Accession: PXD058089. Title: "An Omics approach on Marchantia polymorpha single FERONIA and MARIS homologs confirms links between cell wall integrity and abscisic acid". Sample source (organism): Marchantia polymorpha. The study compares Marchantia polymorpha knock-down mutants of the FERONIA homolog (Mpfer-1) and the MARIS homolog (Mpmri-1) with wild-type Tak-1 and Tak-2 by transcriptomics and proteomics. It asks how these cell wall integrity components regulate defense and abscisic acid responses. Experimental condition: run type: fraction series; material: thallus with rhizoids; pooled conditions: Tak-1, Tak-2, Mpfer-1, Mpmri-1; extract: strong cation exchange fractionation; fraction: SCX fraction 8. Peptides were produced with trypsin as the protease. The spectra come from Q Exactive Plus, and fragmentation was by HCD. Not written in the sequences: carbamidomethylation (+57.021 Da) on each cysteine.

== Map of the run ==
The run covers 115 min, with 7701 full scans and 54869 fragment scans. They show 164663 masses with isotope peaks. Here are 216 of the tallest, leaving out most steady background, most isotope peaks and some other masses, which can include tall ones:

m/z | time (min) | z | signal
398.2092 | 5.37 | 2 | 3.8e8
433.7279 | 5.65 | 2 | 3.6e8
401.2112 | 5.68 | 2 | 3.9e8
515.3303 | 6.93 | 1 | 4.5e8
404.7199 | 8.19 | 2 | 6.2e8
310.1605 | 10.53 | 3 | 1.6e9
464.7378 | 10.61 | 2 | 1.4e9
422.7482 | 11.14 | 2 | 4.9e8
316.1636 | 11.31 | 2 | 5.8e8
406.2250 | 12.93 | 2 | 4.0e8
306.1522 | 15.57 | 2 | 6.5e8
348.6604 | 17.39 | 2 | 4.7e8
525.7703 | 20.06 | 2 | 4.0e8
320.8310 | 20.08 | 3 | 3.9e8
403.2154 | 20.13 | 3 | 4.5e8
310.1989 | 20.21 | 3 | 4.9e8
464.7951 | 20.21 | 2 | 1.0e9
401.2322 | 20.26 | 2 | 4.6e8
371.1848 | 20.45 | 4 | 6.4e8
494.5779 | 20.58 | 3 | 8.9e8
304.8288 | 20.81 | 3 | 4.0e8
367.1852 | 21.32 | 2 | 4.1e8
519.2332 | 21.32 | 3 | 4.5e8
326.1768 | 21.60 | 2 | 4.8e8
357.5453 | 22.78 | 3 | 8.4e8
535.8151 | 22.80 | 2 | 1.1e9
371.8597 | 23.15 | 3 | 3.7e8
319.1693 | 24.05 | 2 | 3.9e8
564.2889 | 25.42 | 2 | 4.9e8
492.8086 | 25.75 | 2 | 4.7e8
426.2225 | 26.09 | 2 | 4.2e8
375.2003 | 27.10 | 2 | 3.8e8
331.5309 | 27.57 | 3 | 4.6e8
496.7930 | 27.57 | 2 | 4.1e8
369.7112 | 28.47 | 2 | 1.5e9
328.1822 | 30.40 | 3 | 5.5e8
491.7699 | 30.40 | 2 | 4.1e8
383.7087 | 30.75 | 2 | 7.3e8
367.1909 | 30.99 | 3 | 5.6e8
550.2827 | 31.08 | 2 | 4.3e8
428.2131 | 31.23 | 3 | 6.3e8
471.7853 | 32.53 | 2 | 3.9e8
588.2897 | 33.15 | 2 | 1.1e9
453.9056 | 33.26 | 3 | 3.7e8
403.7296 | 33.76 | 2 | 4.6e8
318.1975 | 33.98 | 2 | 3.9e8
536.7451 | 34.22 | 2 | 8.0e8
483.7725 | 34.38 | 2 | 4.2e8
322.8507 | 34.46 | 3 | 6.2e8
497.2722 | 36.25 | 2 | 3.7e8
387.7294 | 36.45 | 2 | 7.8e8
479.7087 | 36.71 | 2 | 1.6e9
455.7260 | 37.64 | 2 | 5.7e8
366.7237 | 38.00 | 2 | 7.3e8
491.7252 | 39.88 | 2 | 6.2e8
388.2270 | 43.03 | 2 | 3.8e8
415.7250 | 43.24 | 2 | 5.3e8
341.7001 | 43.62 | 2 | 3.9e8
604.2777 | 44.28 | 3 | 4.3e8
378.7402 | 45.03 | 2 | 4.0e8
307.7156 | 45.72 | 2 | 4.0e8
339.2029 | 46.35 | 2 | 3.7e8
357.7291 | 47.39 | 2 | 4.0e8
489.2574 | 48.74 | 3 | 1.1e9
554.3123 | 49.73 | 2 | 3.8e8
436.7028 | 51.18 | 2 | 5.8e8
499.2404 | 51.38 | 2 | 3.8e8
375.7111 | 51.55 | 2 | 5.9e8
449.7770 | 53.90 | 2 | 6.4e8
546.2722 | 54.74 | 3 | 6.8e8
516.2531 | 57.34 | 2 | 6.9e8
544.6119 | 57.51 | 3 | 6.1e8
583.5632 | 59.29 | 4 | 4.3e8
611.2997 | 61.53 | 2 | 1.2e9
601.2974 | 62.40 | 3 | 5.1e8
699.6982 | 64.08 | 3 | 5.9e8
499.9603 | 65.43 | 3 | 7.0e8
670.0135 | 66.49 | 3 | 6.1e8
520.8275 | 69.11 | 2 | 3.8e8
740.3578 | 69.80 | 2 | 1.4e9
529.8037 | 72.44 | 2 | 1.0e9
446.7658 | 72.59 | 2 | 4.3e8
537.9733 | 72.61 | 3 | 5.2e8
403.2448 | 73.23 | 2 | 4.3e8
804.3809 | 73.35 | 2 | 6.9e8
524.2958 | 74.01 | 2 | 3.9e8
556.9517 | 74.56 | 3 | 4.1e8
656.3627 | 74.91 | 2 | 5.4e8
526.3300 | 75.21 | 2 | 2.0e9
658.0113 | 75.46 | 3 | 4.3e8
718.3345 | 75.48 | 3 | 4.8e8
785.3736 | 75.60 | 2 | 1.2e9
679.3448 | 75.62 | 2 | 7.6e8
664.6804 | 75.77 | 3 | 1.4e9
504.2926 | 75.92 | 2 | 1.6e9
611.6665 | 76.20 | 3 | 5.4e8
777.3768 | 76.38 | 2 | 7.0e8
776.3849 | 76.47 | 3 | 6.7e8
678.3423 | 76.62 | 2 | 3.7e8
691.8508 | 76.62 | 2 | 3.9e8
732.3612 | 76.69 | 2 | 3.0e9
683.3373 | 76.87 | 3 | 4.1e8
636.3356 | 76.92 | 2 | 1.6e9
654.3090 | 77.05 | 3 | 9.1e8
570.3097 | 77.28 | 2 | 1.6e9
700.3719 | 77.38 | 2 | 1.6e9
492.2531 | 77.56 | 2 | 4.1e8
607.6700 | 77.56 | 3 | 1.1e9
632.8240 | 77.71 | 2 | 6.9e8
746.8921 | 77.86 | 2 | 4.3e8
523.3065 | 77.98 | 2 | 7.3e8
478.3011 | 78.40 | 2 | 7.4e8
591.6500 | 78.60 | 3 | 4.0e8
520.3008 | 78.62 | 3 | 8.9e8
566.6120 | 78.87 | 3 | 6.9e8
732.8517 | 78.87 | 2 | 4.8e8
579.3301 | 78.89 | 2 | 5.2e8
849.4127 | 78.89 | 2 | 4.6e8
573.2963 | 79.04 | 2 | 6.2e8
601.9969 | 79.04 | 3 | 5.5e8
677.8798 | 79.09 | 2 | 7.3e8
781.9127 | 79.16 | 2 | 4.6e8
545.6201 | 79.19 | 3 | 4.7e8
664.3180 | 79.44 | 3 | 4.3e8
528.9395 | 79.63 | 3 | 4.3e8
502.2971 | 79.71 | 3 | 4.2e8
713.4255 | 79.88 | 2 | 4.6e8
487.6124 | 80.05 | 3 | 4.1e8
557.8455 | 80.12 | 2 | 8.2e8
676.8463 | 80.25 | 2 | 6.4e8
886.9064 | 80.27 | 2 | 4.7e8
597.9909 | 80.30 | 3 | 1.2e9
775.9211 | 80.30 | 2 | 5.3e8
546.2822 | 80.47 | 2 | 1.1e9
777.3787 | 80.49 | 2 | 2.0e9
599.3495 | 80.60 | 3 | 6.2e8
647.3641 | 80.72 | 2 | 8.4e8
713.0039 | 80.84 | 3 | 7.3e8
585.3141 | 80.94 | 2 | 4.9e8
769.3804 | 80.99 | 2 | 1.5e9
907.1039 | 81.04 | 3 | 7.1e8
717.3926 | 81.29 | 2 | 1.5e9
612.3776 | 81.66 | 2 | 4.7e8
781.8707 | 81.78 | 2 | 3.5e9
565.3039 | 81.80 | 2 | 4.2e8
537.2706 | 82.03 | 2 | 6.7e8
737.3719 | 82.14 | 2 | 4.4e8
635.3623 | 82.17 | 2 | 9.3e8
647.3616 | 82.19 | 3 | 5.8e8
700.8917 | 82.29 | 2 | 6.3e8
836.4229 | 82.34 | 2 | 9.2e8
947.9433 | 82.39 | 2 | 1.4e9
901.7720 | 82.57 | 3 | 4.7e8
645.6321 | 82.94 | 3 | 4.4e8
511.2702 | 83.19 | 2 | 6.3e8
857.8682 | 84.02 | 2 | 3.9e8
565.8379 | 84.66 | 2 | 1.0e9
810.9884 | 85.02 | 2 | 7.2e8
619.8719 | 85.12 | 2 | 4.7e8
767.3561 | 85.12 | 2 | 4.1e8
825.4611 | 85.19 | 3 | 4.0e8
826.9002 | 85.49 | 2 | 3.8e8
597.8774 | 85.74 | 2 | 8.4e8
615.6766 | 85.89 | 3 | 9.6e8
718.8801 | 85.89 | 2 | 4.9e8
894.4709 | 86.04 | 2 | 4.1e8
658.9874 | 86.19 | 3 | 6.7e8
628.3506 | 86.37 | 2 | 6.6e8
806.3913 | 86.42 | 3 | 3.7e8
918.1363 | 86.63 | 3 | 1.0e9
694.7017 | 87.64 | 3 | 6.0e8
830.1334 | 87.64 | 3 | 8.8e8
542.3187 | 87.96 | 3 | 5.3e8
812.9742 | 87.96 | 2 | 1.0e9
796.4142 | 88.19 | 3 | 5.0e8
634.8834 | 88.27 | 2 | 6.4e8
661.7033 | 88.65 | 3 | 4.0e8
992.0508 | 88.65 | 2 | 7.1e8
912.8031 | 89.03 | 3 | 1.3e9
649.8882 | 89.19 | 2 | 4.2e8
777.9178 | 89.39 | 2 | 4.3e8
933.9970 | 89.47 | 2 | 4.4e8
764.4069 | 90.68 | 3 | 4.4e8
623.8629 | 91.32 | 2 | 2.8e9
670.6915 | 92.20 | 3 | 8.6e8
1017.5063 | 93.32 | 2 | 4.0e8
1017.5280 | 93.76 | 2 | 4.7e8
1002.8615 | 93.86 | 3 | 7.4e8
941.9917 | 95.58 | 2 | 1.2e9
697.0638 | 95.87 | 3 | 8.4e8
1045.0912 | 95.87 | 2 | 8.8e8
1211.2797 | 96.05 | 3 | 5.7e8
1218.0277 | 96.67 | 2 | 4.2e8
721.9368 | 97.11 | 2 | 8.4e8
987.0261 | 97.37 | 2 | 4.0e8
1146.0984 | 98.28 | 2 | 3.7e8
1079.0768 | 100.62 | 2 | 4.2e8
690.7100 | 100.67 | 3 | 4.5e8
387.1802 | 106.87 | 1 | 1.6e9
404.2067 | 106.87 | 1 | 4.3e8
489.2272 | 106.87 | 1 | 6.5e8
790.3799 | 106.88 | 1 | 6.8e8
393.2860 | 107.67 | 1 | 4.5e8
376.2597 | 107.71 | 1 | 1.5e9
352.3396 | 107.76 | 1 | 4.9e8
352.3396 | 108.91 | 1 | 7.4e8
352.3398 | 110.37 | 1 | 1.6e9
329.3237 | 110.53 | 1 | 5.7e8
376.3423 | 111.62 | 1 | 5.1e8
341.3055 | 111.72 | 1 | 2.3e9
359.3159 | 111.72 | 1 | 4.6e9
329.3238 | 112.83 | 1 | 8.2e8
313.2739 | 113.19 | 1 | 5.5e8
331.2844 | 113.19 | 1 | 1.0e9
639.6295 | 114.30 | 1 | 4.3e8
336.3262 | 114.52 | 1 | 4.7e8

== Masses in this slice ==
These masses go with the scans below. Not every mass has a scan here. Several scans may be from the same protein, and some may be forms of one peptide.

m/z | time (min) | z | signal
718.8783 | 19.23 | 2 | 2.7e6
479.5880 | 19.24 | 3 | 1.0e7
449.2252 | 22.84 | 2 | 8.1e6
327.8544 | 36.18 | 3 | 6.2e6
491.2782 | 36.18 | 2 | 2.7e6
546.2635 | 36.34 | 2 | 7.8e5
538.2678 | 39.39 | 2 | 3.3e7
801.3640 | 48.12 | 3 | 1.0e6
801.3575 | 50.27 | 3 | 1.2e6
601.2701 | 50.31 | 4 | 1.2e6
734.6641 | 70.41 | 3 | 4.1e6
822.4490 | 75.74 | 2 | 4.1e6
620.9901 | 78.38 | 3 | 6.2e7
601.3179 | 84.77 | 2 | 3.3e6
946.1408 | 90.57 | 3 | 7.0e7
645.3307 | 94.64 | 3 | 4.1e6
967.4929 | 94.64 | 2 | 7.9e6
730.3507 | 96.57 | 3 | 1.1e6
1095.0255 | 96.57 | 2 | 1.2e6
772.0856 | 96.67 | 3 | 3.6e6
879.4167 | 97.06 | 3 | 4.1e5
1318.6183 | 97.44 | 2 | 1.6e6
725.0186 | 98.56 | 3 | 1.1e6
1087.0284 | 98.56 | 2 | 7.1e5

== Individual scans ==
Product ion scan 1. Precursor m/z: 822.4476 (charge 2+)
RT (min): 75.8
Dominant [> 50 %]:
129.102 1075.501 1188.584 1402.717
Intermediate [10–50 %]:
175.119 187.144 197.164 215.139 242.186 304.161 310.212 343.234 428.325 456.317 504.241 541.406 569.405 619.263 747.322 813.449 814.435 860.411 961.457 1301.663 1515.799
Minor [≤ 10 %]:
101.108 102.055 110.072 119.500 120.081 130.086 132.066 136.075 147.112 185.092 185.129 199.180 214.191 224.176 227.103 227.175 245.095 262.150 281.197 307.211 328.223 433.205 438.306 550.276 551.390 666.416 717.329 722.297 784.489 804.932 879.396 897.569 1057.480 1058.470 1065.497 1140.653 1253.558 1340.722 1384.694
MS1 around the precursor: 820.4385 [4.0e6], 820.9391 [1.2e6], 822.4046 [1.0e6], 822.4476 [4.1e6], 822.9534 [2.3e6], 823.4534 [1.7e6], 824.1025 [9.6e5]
Suggested sequence: KLTILNTIQDAEER (90%)
Source protein: ATP synthase subunit b, chloroplastic (atpF, P06291)
Fragment ions: y1 at 175.12, y2 at 304.16, y3 at 433.21, y4 at 504.24, y5 at 619.26, y6 at 747.32, y7 at 860.41, y8 at 961.46, y9 at 1075.50, y10 at 1188.58, y11 at 1301.66, y12 at 1402.72, y13 at 1515.80, b2 at 242.19, b3 at 343.23, b4 at 456.32, b5 at 569.41, b7 at 784.49, b8 at 897.57, b10 at 1140.65, y9-H2O at 1057.48, y9-NH3 at 1058.47, y12-H2O at 1384.69, b2-H2O at 224.18, b4-H2O at 438.31, b5-H2O at 551.39, b6-NH3 at 666.42, a1 at 101.11, a2 at 214.19, a4 at 428.33, a5 at 541.41, parent-H2O(2+) at 813.45, int. LT-CO at 187.14, int. IL-CO at 199.18, int. LT at 215.14, int. IL at 227.18, int. LTI-H2O at 310.21, int. LTI at 328.22, imm. E at 102.06

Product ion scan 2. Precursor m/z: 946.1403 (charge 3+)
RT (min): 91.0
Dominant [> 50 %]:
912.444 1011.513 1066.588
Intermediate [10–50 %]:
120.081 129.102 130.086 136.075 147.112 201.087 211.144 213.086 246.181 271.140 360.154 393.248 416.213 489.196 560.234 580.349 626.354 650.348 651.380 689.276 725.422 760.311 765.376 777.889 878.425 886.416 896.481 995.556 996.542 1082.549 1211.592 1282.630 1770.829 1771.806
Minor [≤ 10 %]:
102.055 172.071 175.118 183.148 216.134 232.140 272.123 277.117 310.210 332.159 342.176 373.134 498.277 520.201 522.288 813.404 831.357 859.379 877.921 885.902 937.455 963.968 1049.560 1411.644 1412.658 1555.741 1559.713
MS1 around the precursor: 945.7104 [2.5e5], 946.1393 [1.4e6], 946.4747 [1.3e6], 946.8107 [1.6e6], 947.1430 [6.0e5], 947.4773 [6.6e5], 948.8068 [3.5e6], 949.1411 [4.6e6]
Suggested sequence: unidentified

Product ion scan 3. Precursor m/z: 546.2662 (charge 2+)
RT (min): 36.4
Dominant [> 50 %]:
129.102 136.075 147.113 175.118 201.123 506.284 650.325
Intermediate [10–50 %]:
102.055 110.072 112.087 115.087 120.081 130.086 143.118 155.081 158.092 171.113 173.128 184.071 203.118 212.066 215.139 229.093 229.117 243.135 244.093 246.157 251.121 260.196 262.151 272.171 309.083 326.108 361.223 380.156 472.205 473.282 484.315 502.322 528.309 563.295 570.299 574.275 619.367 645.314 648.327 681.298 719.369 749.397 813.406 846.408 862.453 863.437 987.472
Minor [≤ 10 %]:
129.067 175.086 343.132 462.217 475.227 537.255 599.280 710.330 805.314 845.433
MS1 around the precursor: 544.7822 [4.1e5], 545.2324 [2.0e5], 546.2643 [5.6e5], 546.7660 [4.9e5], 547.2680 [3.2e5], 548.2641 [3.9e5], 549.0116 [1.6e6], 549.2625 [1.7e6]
Suggested sequence: NNNVSW(+15.99)VSR (90%)
Source protein: GH16 domain-containing protein (Mp_3g20250, A0AAF6B2V4)
Fragment ions: y1 at 175.12, y2 at 262.15, y3 at 361.22, y4 at 563.30, y5 at 650.33, y6 at 749.40, y7 at 863.44, b2 at 229.09, b3 at 343.13, y1-NH3 at 158.09, y7-H2O at 845.43, y7-NH3 at 846.41, b2-NH3 at 212.07, b3-NH3 at 326.11, parent-H2O(2+) at 537.26, imm. R-NH3 at 112.09

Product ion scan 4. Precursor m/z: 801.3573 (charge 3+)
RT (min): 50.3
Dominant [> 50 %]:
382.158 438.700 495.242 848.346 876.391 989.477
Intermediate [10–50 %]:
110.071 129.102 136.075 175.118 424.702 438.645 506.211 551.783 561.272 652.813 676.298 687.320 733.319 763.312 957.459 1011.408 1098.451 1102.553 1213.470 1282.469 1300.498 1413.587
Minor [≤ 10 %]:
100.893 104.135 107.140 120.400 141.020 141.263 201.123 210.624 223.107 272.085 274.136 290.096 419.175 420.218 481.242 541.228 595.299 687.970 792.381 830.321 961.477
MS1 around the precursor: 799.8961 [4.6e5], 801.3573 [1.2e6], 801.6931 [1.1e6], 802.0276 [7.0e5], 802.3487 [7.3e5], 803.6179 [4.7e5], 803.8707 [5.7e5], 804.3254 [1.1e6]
Suggested sequence: HGHSATGDIILSDSYN(+0.98)GDGNSQR (99%)
Source protein: GH16 domain-containing protein (Mp_3g20250, A0AAF6B2V4)
Fragment ions: y1 at 175.12, y5 at 561.27, y6 at 676.30, y7 at 733.32, y8 at 848.35, y9 at 1011.41, y9(2+) at 506.21, y10 at 1098.45, y11 at 1213.47, y12 at 1300.50, y13 at 1413.59, b4 at 419.18, b8 at 763.31, b8(2+) at 382.16, b9 at 876.39, b9(2+) at 438.70, b10 at 989.48, b10(2+) at 495.24, b11 at 1102.55, b11(2+) at 551.78, b12(2+) at 595.30, b13(2+) at 652.81, b14-H2O(2+) at 687.32, a10 at 961.48, int. LS at 201.12, int. SDS-H2O at 272.09, int. SDS at 290.10, imm. H at 110.07, imm. Y at 136.08

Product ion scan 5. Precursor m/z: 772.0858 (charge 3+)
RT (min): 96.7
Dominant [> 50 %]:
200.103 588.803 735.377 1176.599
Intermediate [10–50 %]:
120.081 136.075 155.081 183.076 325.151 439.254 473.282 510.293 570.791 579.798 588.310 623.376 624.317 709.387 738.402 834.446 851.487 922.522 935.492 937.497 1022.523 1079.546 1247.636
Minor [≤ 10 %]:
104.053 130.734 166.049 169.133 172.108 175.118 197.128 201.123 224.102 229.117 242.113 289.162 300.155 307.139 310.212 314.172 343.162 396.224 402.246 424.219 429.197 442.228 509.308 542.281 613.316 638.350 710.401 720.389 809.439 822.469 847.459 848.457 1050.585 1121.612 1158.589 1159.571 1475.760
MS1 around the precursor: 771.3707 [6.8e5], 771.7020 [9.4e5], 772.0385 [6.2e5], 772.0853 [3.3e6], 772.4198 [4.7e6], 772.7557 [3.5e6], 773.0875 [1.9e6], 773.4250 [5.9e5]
Suggested sequence: unidentified

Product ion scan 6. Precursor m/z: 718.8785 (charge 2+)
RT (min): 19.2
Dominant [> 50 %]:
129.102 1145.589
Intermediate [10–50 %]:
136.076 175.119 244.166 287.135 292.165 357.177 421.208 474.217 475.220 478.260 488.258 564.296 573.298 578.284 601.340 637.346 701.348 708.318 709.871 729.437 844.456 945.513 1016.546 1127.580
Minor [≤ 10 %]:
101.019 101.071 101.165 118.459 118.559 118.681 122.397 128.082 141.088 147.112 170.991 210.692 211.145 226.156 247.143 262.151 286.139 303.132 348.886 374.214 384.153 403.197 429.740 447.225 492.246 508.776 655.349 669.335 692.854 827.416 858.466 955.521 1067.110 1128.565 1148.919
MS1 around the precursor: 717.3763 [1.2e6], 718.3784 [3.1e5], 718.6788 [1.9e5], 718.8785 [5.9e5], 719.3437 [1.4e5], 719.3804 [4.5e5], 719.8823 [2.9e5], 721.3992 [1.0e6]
Suggested sequence: YKEATDKLNQAR (99%)
Source protein: ATP synthase subunit b, chloroplastic (atpF, P06291)
Fragment ions: y1 at 175.12, y3 at 374.21, y4 at 488.26, y5 at 601.34, y6 at 729.44, y7 at 844.46, y8 at 945.51, y9 at 1016.55, y9(2+) at 508.78, y10 at 1145.59, y10(2+) at 573.30, y11(2+) at 637.35, b2 at 292.17, b3 at 421.21, b4 at 492.25, b6 at 708.32, y10-H2O at 1127.58, y10-NH3 at 1128.57, y10-H2O(2+) at 564.30, b3-H2O at 403.20, b4-NH3 at 475.22, parent-H2O(2+) at 709.87, imm. Q at 101.07, imm. Y at 136.08

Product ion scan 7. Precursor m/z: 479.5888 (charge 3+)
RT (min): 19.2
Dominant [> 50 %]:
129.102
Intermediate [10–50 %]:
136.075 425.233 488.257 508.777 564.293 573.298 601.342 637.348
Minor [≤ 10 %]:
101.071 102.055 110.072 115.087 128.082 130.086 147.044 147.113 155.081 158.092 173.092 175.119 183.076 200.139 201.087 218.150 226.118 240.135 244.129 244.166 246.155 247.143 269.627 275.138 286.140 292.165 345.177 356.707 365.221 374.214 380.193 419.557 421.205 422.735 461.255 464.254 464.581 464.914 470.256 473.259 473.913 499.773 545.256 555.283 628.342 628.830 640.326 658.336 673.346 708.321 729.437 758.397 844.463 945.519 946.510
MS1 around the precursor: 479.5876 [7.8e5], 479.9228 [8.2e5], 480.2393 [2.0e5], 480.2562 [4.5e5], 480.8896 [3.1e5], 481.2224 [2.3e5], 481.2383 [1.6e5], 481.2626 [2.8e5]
The same neutral mass as scan 6, in a different charge state and at about the same time. Shared peaks include scan 6's y4, y5, y6, y7, y8, y9(2+), y10(2+) and y11(2+).
Suggested sequence: YKEATDKLNQAR (99%)
Source protein: ATP synthase subunit b, chloroplastic (atpF, P06291)
Fragment ions: y1 at 175.12, y2 at 246.16, y3 at 374.21, y4 at 488.26, y5 at 601.34, y6 at 729.44, y6(2+) at 365.22, y7 at 844.46, y7(2+) at 422.74, y8 at 945.52, y8(2+) at 473.26, y9(2+) at 508.78, y10(2+) at 573.30, y11(2+) at 637.35, y11(3+) at 425.23, b2 at 292.17, b3 at 421.21, b6 at 708.32, y1-NH3 at 158.09, y6-NH3(2+) at 356.71, y8-H2O(2+) at 464.25, y9-H2O(2+) at 499.77, y10-H2O(2+) at 564.29, y11-H2O(2+) at 628.34, y11-NH3(2+) at 628.83, b2-NH3 at 275.14, parent-NH3(3+) at 473.91, int. AT-H2O at 155.08, int. AT at 173.09, int. EA-H2O at 183.08, int. EA at 201.09, int. DK at 244.13, int. TDK at 345.18, imm. Q at 101.07, imm. E at 102.06, imm. Y at 136.08

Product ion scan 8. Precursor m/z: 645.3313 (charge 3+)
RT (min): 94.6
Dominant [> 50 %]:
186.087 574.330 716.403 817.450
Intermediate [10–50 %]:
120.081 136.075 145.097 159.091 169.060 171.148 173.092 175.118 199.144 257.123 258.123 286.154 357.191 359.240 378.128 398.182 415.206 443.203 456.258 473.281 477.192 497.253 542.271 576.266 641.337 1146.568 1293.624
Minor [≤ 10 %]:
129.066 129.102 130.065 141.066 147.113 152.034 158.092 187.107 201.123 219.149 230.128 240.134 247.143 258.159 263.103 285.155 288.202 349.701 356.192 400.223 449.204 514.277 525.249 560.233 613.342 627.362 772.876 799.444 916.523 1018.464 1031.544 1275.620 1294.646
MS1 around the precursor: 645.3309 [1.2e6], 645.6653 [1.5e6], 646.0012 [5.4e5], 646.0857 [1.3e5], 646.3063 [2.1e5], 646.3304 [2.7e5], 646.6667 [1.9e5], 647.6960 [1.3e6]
Suggested sequence: GQAWVVFDDVTAATNALR (99%)
Source protein: RRM domain-containing protein (AXG93_3352s1020, A0A176VE80)
Fragment ions: y1 at 175.12, y2 at 288.20, y3 at 359.24, y4 at 473.28, y5 at 574.33, y7 at 716.40, y8 at 817.45, y9 at 916.52, y10 at 1031.54, y11 at 1146.57, b2 at 186.09, b3 at 257.12, b4 at 443.20, b5 at 542.27, b6 at 641.34, b9 at 1018.46, y4-NH3 at 456.26, y6-H2O at 627.36, y7-H2O(2+) at 349.70, y8-H2O at 799.44, y8-H2O(2+) at 400.22, y12-H2O at 1275.62, b2-NH3 at 169.06, b5-NH3 at 525.25, a2 at 158.09, a4 at 415.21, a5 at 514.28, a6 at 613.34, int. TA-CO at 145.10, int. VV-CO at 171.15, int. TA at 173.09, int. VV at 199.14, int. VT at 201.12, int. VF-CO at 219.15, int. AW-CO at 230.13, int. VF at 247.14, int. AW at 258.12, int. WV-CO at 258.16, int. FD at 263.10, int. WV at 286.15, int. AWV at 357.19, int. FDD at 378.13, imm. F at 120.08, imm. W at 159.09

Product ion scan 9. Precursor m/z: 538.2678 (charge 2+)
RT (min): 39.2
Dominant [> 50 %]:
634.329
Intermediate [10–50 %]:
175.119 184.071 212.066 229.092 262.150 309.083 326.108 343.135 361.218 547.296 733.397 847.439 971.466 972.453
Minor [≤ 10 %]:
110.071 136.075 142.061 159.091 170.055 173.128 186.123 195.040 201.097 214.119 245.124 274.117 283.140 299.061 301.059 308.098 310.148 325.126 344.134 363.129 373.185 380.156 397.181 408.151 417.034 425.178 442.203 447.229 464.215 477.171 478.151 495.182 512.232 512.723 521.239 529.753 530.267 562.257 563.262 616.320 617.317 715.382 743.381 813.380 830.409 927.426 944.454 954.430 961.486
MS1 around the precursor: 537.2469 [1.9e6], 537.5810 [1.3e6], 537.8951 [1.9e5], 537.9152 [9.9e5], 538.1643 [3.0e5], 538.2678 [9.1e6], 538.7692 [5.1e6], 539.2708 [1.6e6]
Relative to scan 3, the neutral mass is about 16.00 Da lighter. Shared peaks include that scan's b2, b3, y1, y2 and y3. Moved by the same mass: scan 3's y4 to 547.30, y5 to 634.33, y6 to 733.40, y7 to 847.44.
Suggested sequence: NNNVSWVSR (99%)
Source protein: GH16 domain-containing protein (Mp_3g20250, A0AAF6B2V4)
Fragment ions: y1 at 175.12, y2 at 262.15, y3 at 361.22, y4 at 547.30, y5 at 634.33, y6 at 733.40, y7 at 847.44, y8 at 961.49, b2 at 229.09, b3 at 343.14, b4 at 442.20, y2-NH3 at 245.12, y4-NH3 at 530.27, y5-H2O at 616.32, y6-H2O at 715.38, y7-NH3 at 830.41, y8-NH3 at 944.45, b2-NH3 at 212.07, b3-H2O at 325.13, b3-NH3 at 326.11, b4-NH3 at 425.18, a2 at 201.10, parent-NH3(2+) at 529.75, int. NV-CO at 186.12, int. NV at 214.12, int. SW at 274.12, int. VSW at 373.19, imm. W at 159.09

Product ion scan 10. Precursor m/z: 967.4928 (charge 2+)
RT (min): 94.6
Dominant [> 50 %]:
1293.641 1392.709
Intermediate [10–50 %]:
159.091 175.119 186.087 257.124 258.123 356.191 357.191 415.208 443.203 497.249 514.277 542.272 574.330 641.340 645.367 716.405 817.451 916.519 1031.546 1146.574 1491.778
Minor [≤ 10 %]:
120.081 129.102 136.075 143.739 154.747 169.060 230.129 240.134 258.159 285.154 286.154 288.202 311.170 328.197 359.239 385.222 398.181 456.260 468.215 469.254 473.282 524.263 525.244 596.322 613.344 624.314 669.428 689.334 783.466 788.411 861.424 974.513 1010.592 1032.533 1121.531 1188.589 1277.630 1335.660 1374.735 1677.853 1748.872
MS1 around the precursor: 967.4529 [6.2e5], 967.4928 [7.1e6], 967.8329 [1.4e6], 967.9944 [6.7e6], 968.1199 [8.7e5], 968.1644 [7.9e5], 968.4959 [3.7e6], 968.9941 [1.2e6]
Same neutral mass as scan 8, at another charge and at about the same time. Recurring here: scan 8's y3, y4, y5, y7, y8, y9, y10 and y11.
Suggested sequence: GQAWVVFDDVTAATNALR (99%)
Source protein: RRM domain-containing protein (AXG93_3352s1020, A0A176VE80)
Fragment ions: y1 at 175.12, y2 at 288.20, y3 at 359.24, y4 at 473.28, y5 at 574.33, y6 at 645.37, y7 at 716.41, y8 at 817.45, y9 at 916.52, y10 at 1031.55, y11 at 1146.57, y12 at 1293.64, y13 at 1392.71, y14 at 1491.78, y15 at 1677.85, b2 at 186.09, b3 at 257.12, b4 at 443.20, b5 at 542.27, b6 at 641.34, b7 at 788.41, y4-NH3 at 456.26, b2-NH3 at 169.06, b5-H2O at 524.26, b5-NH3 at 525.24, b6-NH3 at 624.31, a4 at 415.21, a5 at 514.28, a6 at 613.34, int. AW-CO at 230.13, int. AW at 258.12, int. WV-CO at 258.16, int. WV at 286.15, int. AWV at 357.19, int. WVV at 385.22, imm. F at 120.08, imm. W at 159.09

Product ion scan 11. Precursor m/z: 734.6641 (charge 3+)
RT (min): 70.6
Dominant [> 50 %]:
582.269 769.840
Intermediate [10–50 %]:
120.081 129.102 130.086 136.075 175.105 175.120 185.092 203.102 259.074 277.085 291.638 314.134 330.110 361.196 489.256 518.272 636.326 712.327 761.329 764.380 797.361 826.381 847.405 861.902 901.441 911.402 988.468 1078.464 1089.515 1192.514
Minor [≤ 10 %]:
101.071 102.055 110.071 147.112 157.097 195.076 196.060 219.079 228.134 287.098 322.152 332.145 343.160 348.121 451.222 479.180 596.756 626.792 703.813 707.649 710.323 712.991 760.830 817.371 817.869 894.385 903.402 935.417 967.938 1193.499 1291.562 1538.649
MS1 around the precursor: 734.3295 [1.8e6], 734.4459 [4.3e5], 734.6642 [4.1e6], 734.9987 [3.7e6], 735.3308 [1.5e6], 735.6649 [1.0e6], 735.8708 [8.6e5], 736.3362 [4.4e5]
Suggested sequence: TTEM(+15.99)ALN(+0.98)GNYTSHQFQWR with an M+1 precursor (90%)
Source protein: GH16 domain-containing protein (Mp_3g20250, A0AAF6B2V4)
Fragment ions: y1 at 175.12, y2 at 361.20, y3 at 489.26, y4 at 636.33, y5 at 764.38, y6 at 901.44, y6(2+) at 451.22, y7 at 988.47, y8 at 1089.52, y9(2+) at 626.79, y11(2+) at 712.33, y12 at 1538.65, y12(2+) at 769.84, y13(2+) at 826.38, y14(2+) at 861.90, y15(2+) at 935.42, b2 at 203.10, b3 at 332.15, b4 at 479.18, y11-NH3(2+) at 703.81, y12-H2O(2+) at 760.83, y12-NH3(2+) at 761.33, y13-H2O(2+) at 817.37, y13-NH3(2+) at 817.87, b2-H2O at 185.09, b3-H2O at 314.13, a2 at 175.11, parent-CH4SO(3+) at 712.99, int. M(+15.99)A at 219.08, int. EM(+15.99)-H2O at 259.07, int. EM(+15.99) at 277.09, int. N(+0.98)GN at 287.10, int. EM(+15.99)A-H2O at 330.11, int. EM(+15.99)A at 348.12, imm. Q at 101.07, imm. E at 102.06, imm. H at 110.07, imm. F at 120.08, imm. Y at 136.08

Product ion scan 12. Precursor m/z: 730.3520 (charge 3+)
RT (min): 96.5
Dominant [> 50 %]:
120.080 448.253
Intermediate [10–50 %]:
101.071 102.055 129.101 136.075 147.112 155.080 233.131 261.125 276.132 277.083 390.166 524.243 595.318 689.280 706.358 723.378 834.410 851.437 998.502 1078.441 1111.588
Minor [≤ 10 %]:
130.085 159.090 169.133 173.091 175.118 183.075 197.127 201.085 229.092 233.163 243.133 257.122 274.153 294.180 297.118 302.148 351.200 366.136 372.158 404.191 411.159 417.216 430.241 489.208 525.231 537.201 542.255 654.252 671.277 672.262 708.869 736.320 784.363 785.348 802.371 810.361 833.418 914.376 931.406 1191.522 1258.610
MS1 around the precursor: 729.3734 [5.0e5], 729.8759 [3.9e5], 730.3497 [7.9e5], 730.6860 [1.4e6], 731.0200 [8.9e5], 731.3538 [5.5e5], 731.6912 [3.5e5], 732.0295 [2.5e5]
Suggested sequence: EANNLM(+15.99)IEM(+15.99)LFQQFPGFK (99%)
Source protein: RRM domain-containing protein (AXG93_3352s1020, A0A176VE80)
Fragment ions: y1 at 147.11, y2 at 294.18, y3 at 351.20, y4 at 448.25, y5 at 595.32, y6 at 723.38, y7 at 851.44, y8 at 998.50, y9 at 1111.59, y10 at 1258.61, b2 at 201.09, b5 at 542.26, b6 at 689.28, b7 at 802.37, b8 at 931.41, b9 at 1078.44, b10 at 1191.52, y1-H2O at 129.10, y1-NH3 at 130.09, y4-H2O at 430.24, y6-NH3 at 706.36, y7-NH3 at 834.41, b2-H2O at 183.08, b3-H2O at 297.12, b4-H2O at 411.16, b5-H2O at 524.24, b5-NH3 at 525.23, b6-H2O at 671.28, b6-NH3 at 672.26, b7-H2O at 784.36, b7-NH3 at 785.35, b8-NH3 at 914.38, a1 at 102.06, a2 at 173.09, int. PG at 155.08, int. NN at 229.09, int. LM(+15.99)-CO at 233.13, int. IE at 243.13, int. QQ at 257.12, int. LM(+15.99) at 261.13, int. FQ at 276.13, int. EM(+15.99) at 277.08, int. FPG at 302.15, int. M(+15.99)IE-H2O at 372.16, int. M(+15.99)IE at 390.17, int. FQQ at 404.19, int. NNLM(+15.99) at 489.21, int. M(+15.99)IEM(+15.99) at 537.20, imm. Q at 101.07, imm. F at 120.08

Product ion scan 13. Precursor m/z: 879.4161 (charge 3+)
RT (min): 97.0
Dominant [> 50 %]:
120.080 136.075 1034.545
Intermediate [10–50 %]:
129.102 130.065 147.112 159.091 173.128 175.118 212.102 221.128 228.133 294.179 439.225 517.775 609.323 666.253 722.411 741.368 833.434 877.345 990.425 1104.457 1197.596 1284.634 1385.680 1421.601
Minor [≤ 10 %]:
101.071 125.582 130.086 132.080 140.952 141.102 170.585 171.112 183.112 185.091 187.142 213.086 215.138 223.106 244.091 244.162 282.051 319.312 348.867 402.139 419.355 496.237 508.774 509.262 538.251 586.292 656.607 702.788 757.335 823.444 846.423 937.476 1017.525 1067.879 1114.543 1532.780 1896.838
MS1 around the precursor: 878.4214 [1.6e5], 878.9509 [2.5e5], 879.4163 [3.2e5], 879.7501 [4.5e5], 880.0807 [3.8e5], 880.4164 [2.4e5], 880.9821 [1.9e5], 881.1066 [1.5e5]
Suggested sequence: WGN(+0.98)GSYPNLNFTSYPNTLLSDFK (90%)
Source protein: GH16 domain-containing protein (Mp_3g20250, A0AAF6B2V4)
Fragment ions: y1 at 147.11, y2 at 294.18, y4 at 496.24, y5 at 609.32, y6 at 722.41, y7 at 823.44, y9 at 1034.55, y9(2+) at 517.78, y10 at 1197.60, y11 at 1284.63, y12 at 1385.68, y13 at 1532.78, y16(2+) at 937.48, b6 at 666.25, b8 at 877.35, b9 at 990.43, b10 at 1104.46, y1-H2O at 129.10, y1-NH3 at 130.09, y9-NH3 at 1017.53, y9-H2O(2+) at 508.77, y9-NH3(2+) at 509.26, b13-H2O at 1421.60, b17-H2O at 1896.84, int. TL-CO at 187.14, int. PN at 212.10, int. TL at 215.14, int. NL at 228.13, int. PNLN at 439.23, int. PNLNF at 586.29, imm. F at 120.08, imm. Y at 136.08, imm. W at 159.09

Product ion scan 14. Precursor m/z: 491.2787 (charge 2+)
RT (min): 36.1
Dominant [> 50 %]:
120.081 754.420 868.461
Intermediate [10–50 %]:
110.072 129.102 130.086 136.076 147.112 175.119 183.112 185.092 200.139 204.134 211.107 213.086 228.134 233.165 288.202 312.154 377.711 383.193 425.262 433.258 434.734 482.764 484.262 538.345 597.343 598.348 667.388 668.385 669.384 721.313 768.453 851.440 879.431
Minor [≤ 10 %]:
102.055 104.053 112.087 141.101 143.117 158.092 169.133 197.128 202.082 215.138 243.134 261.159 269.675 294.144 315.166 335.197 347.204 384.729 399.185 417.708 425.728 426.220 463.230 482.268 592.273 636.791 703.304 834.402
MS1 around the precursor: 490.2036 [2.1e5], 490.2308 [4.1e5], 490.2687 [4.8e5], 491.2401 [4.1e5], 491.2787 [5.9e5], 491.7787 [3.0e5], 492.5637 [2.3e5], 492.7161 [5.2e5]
Suggested sequence: LNSELHLR (99%)
Source protein: ATP synthase subunit b, chloroplastic (atpF, P06291)
Fragment ions: y1 at 175.12, y2 at 288.20, y3 at 425.26, y4 at 538.35, y4(2+) at 269.68, y5 at 667.39, y6 at 754.42, y6(2+) at 377.71, y7 at 868.46, y7(2+) at 434.73, b2 at 228.13, b3 at 315.17, y1-NH3 at 158.09, y7-NH3 at 851.44, y7-H2O(2+) at 425.73, y7-NH3(2+) at 426.22, b2-NH3 at 211.11, a2 at 200.14, parent-H2O(2+) at 482.27, parent-NH3(2+) at 482.76, int. NS at 202.08, int. EL-CO at 215.14, int. EL at 243.13, imm. E at 102.06, imm. H at 110.07, imm. R-NH3 at 112.09

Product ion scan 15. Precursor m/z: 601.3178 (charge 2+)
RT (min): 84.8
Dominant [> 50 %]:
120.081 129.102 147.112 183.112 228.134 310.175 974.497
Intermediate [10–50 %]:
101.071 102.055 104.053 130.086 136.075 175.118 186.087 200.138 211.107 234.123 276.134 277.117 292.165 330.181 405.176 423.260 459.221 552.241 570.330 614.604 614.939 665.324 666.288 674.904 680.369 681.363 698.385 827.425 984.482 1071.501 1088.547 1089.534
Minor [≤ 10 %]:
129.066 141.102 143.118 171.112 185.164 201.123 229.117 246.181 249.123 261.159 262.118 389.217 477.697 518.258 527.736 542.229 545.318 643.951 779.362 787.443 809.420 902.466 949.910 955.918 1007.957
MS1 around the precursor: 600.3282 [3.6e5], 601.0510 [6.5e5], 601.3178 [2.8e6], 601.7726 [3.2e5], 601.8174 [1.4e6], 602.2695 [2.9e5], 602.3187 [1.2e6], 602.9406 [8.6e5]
Suggested sequence: LNFEQFIYK (99%)
Source protein: Thioesterase domain-containing protein (Mp_6g00600, A0AAF6BM44)
Fragment ions: y1 at 147.11, y2 at 310.18, y3 at 423.26, y4 at 570.33, y5 at 698.39, y6 at 827.43, y7 at 974.50, y8 at 1088.55, b2 at 228.13, y1-H2O at 129.10, y1-NH3 at 130.09, y2-H2O at 292.17, y5-NH3 at 681.36, y6-H2O at 809.42, b2-NH3 at 211.11, a2 at 200.14, int. NF-CO at 234.12, int. FE-CO at 249.12, int. FI at 261.16, int. NF at 262.12, int. QF at 276.13, int. FE at 277.12, int. QFI at 389.22, int. FEQ at 405.18, int. EQFI at 518.26, int. FEQF at 552.24, imm. Q at 101.07, imm. E at 102.06, imm. F at 120.08, imm. Y at 136.08

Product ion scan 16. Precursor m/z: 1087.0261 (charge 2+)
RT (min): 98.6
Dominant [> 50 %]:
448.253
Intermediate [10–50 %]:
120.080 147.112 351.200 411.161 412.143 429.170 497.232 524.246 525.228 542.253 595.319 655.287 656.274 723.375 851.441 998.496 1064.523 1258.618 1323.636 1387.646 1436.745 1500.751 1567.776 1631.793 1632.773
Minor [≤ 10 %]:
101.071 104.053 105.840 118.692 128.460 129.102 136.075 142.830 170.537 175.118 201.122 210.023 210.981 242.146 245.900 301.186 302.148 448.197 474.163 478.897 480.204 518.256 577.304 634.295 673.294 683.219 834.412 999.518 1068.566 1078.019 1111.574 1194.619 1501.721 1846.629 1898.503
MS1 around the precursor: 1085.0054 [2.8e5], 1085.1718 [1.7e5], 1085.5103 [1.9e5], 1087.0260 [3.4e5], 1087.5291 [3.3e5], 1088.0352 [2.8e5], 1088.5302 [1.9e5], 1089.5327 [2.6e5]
Relative to scan 12, this peptide measures about 16.00 Da lighter. Shared peaks include that scan's y3, y4, y5, y6, y7, y8, y9 and y10. Moved by the same mass: that scan's b6 to 673.29.
Suggested sequence: EANNLMIEM(+15.99)LFQQFPGFK (99%)
Source protein: RRM domain-containing protein (AXG93_3352s1020, A0A176VE80)
Fragment ions: y1 at 147.11, y3 at 351.20, y4 at 448.25, y5 at 595.32, y6 at 723.38, y7 at 851.44, y8 at 998.50, y9 at 1111.57, y10 at 1258.62, y11 at 1387.65, y12 at 1500.75, y13 at 1631.79, b4 at 429.17, b5 at 542.25, b6 at 673.29, y1-H2O at 129.10, y7-NH3 at 834.41, y10-CH4SO at 1194.62, y12-CH4SO at 1436.75, b4-H2O at 411.16, b4-NH3 at 412.14, b5-H2O at 524.25, b5-NH3 at 525.23, b6-H2O at 655.29, b6-NH3 at 656.27, parent-H2O(2+) at 1078.02, int. FPG at 302.15, imm. Q at 101.07, imm. M at 104.05, imm. F at 120.08

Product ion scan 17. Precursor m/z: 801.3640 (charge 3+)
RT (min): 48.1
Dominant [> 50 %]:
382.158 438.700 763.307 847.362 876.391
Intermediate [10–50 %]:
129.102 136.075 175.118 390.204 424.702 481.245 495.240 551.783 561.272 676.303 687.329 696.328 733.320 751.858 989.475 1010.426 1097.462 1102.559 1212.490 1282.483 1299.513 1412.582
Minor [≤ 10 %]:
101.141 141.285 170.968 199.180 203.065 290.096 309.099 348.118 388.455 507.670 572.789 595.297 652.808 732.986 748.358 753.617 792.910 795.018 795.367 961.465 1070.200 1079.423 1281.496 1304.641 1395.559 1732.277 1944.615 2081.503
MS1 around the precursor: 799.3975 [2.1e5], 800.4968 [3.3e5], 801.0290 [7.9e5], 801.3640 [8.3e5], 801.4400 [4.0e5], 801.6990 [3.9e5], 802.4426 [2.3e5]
Suggested sequence: HGHSATGDIILSDSYNGDGNSQR with an M+1 precursor (99%)
Source protein: GH16 domain-containing protein (Mp_3g20250, A0AAF6B2V4)
Fragment ions: y1 at 175.12, y3 at 390.20, y5 at 561.27, y6 at 676.30, y7 at 733.32, y8 at 847.36, y9 at 1010.43, y10 at 1097.46, y11 at 1212.49, y12 at 1299.51, b8 at 763.31, b8(2+) at 382.16, b9 at 876.39, b9(2+) at 438.70, b10 at 989.48, b10(2+) at 495.24, b11 at 1102.56, b11(2+) at 551.78, b12(2+) at 595.30, b13(2+) at 652.81, b14(2+) at 696.33, y12-H2O at 1281.50, y12-NH3 at 1282.48, y13-NH3 at 1395.56, b14-H2O(2+) at 687.33, parent-H2O(3+) at 795.02, int. SD at 203.07, int. SDS at 290.10, imm. Y at 136.08

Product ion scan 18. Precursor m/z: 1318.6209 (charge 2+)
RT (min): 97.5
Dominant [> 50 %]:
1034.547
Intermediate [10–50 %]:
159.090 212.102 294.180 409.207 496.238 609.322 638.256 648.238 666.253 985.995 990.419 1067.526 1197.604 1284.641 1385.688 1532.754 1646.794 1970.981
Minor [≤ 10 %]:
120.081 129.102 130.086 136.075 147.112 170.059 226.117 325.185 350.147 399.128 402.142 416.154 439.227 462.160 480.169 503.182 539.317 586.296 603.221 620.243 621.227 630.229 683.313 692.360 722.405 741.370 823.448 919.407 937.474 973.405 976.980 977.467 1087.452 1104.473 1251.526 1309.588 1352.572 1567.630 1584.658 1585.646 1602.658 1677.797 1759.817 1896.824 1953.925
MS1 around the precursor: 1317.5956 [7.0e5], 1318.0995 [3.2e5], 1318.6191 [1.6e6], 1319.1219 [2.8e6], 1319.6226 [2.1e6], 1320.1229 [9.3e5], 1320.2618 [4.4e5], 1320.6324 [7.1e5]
The same neutral mass as scan 13, at another charge and at about the same time. Recurring here: scan 13's y6, y7, y9, y10, y11, y12, y13 and y16(2+).
Suggested sequence: WGN(+0.98)GSYPNLNFTSYPNTLLSDFK (90%)
Source protein: GH16 domain-containing protein (Mp_3g20250, A0AAF6B2V4)
Fragment ions: y1 at 147.11, y2 at 294.18, y3 at 409.21, y4 at 496.24, y5 at 609.32, y6 at 722.41, y7 at 823.45, y9 at 1034.55, y10 at 1197.60, y11 at 1284.64, y12 at 1385.69, y13 at 1532.75, y14 at 1646.79, y16(2+) at 937.47, y17 at 1970.98, y17(2+) at 986.00, y18(2+) at 1067.53, b4 at 416.15, b5 at 503.18, b6 at 666.25, b9 at 990.42, b10 at 1104.47, b11 at 1251.53, b12 at 1352.57, b14 at 1602.66, y1-H2O at 129.10, y1-NH3 at 130.09, y17-NH3 at 1953.93, y17-H2O(2+) at 976.98, y17-NH3(2+) at 977.47, b4-NH3 at 399.13, b6-H2O at 648.24, b9-NH3 at 973.41, b10-NH3 at 1087.45, b14-H2O at 1584.66, b14-NH3 at 1585.65, b17-H2O at 1896.82, a6 at 638.26, parent-H2O(2+) at 1309.59, int. PN at 212.10, int. PNL at 325.19, int. PNLN at 439.23, int. PNTLL at 539.32, int. PNLNF at 586.30, imm. F at 120.08, imm. Y at 136.08, imm. W at 159.09

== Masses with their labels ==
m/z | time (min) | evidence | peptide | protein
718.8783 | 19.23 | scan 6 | YKEATDKLNQAR | atpF
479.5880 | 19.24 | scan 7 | YKEATDKLNQAR | atpF
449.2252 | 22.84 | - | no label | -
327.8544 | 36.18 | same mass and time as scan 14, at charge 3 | LNSELHLR | atpF
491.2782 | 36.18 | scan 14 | LNSELHLR | atpF
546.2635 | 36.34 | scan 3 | NNNVSW(+15.99)VSR | GH16 domain-containing protein (A0AAF6B2V4)
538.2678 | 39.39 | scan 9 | NNNVSWVSR | GH16 domain-containing protein (A0AAF6B2V4)
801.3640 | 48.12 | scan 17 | HGHSATGDIILSDSYNGDGNSQR with an M+1 precursor | GH16 domain-containing protein (A0AAF6B2V4)
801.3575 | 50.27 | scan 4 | HGHSATGDIILSDSYN(+0.98)GDGNSQR | GH16 domain-containing protein (A0AAF6B2V4)
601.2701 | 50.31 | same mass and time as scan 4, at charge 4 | HGHSATGDIILSDSYN(+0.98)GDGNSQR | GH16 domain-containing protein (A0AAF6B2V4)
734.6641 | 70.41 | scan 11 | TTEM(+15.99)ALN(+0.98)GNYTSHQFQWR with an M+1 precursor | GH16 domain-containing protein (A0AAF6B2V4)
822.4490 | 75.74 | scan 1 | KLTILNTIQDAEER | atpF
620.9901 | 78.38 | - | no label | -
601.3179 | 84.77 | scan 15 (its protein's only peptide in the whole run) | LNFEQFIYK | Thioesterase domain-containing protein (A0AAF6BM44) (rests on one peptide)
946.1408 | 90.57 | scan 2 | no label | -
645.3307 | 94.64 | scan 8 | GQAWVVFDDVTAATNALR | RRM domain-containing protein (A0A176VE80)
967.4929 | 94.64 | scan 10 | GQAWVVFDDVTAATNALR | RRM domain-containing protein (A0A176VE80)
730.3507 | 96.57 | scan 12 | EANNLM(+15.99)IEM(+15.99)LFQQFPGFK | RRM domain-containing protein (A0A176VE80)
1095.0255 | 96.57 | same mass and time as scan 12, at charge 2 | EANNLM(+15.99)IEM(+15.99)LFQQFPGFK | RRM domain-containing protein (A0A176VE80)
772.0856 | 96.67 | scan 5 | no label | -
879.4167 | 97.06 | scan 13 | WGN(+0.98)GSYPNLNFTSYPNTLLSDFK | GH16 domain-containing protein (A0AAF6B2V4)
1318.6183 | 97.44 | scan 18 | WGN(+0.98)GSYPNLNFTSYPNTLLSDFK | GH16 domain-containing protein (A0AAF6B2V4)
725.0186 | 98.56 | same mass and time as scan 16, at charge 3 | EANNLMIEM(+15.99)LFQQFPGFK | RRM domain-containing protein (A0A176VE80)
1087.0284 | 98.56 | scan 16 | EANNLMIEM(+15.99)LFQQFPGFK | RRM domain-containing protein (A0A176VE80)

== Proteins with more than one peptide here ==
- Scans 1, 6, 7 and 14: 3 peptides of ATP synthase subunit b, chloroplastic (atpF, P06291). These scans cover residues 57-82 and 160-167 of its 184 residues.
- Scans 3, 4, 9, 11, 13, 17 and 18: 4 peptides of GH16 domain-containing protein (Mp_3g20250, A0AAF6B2V4). These scans cover residues 185-207 and 212-261 of its 298 residues.
- Scans 8, 10, 12 and 16: 2 peptides of RRM domain-containing protein (AXG93_3352s1020, A0A176VE80). These scans cover residues 52-69 and 175-192 of its 239 residues.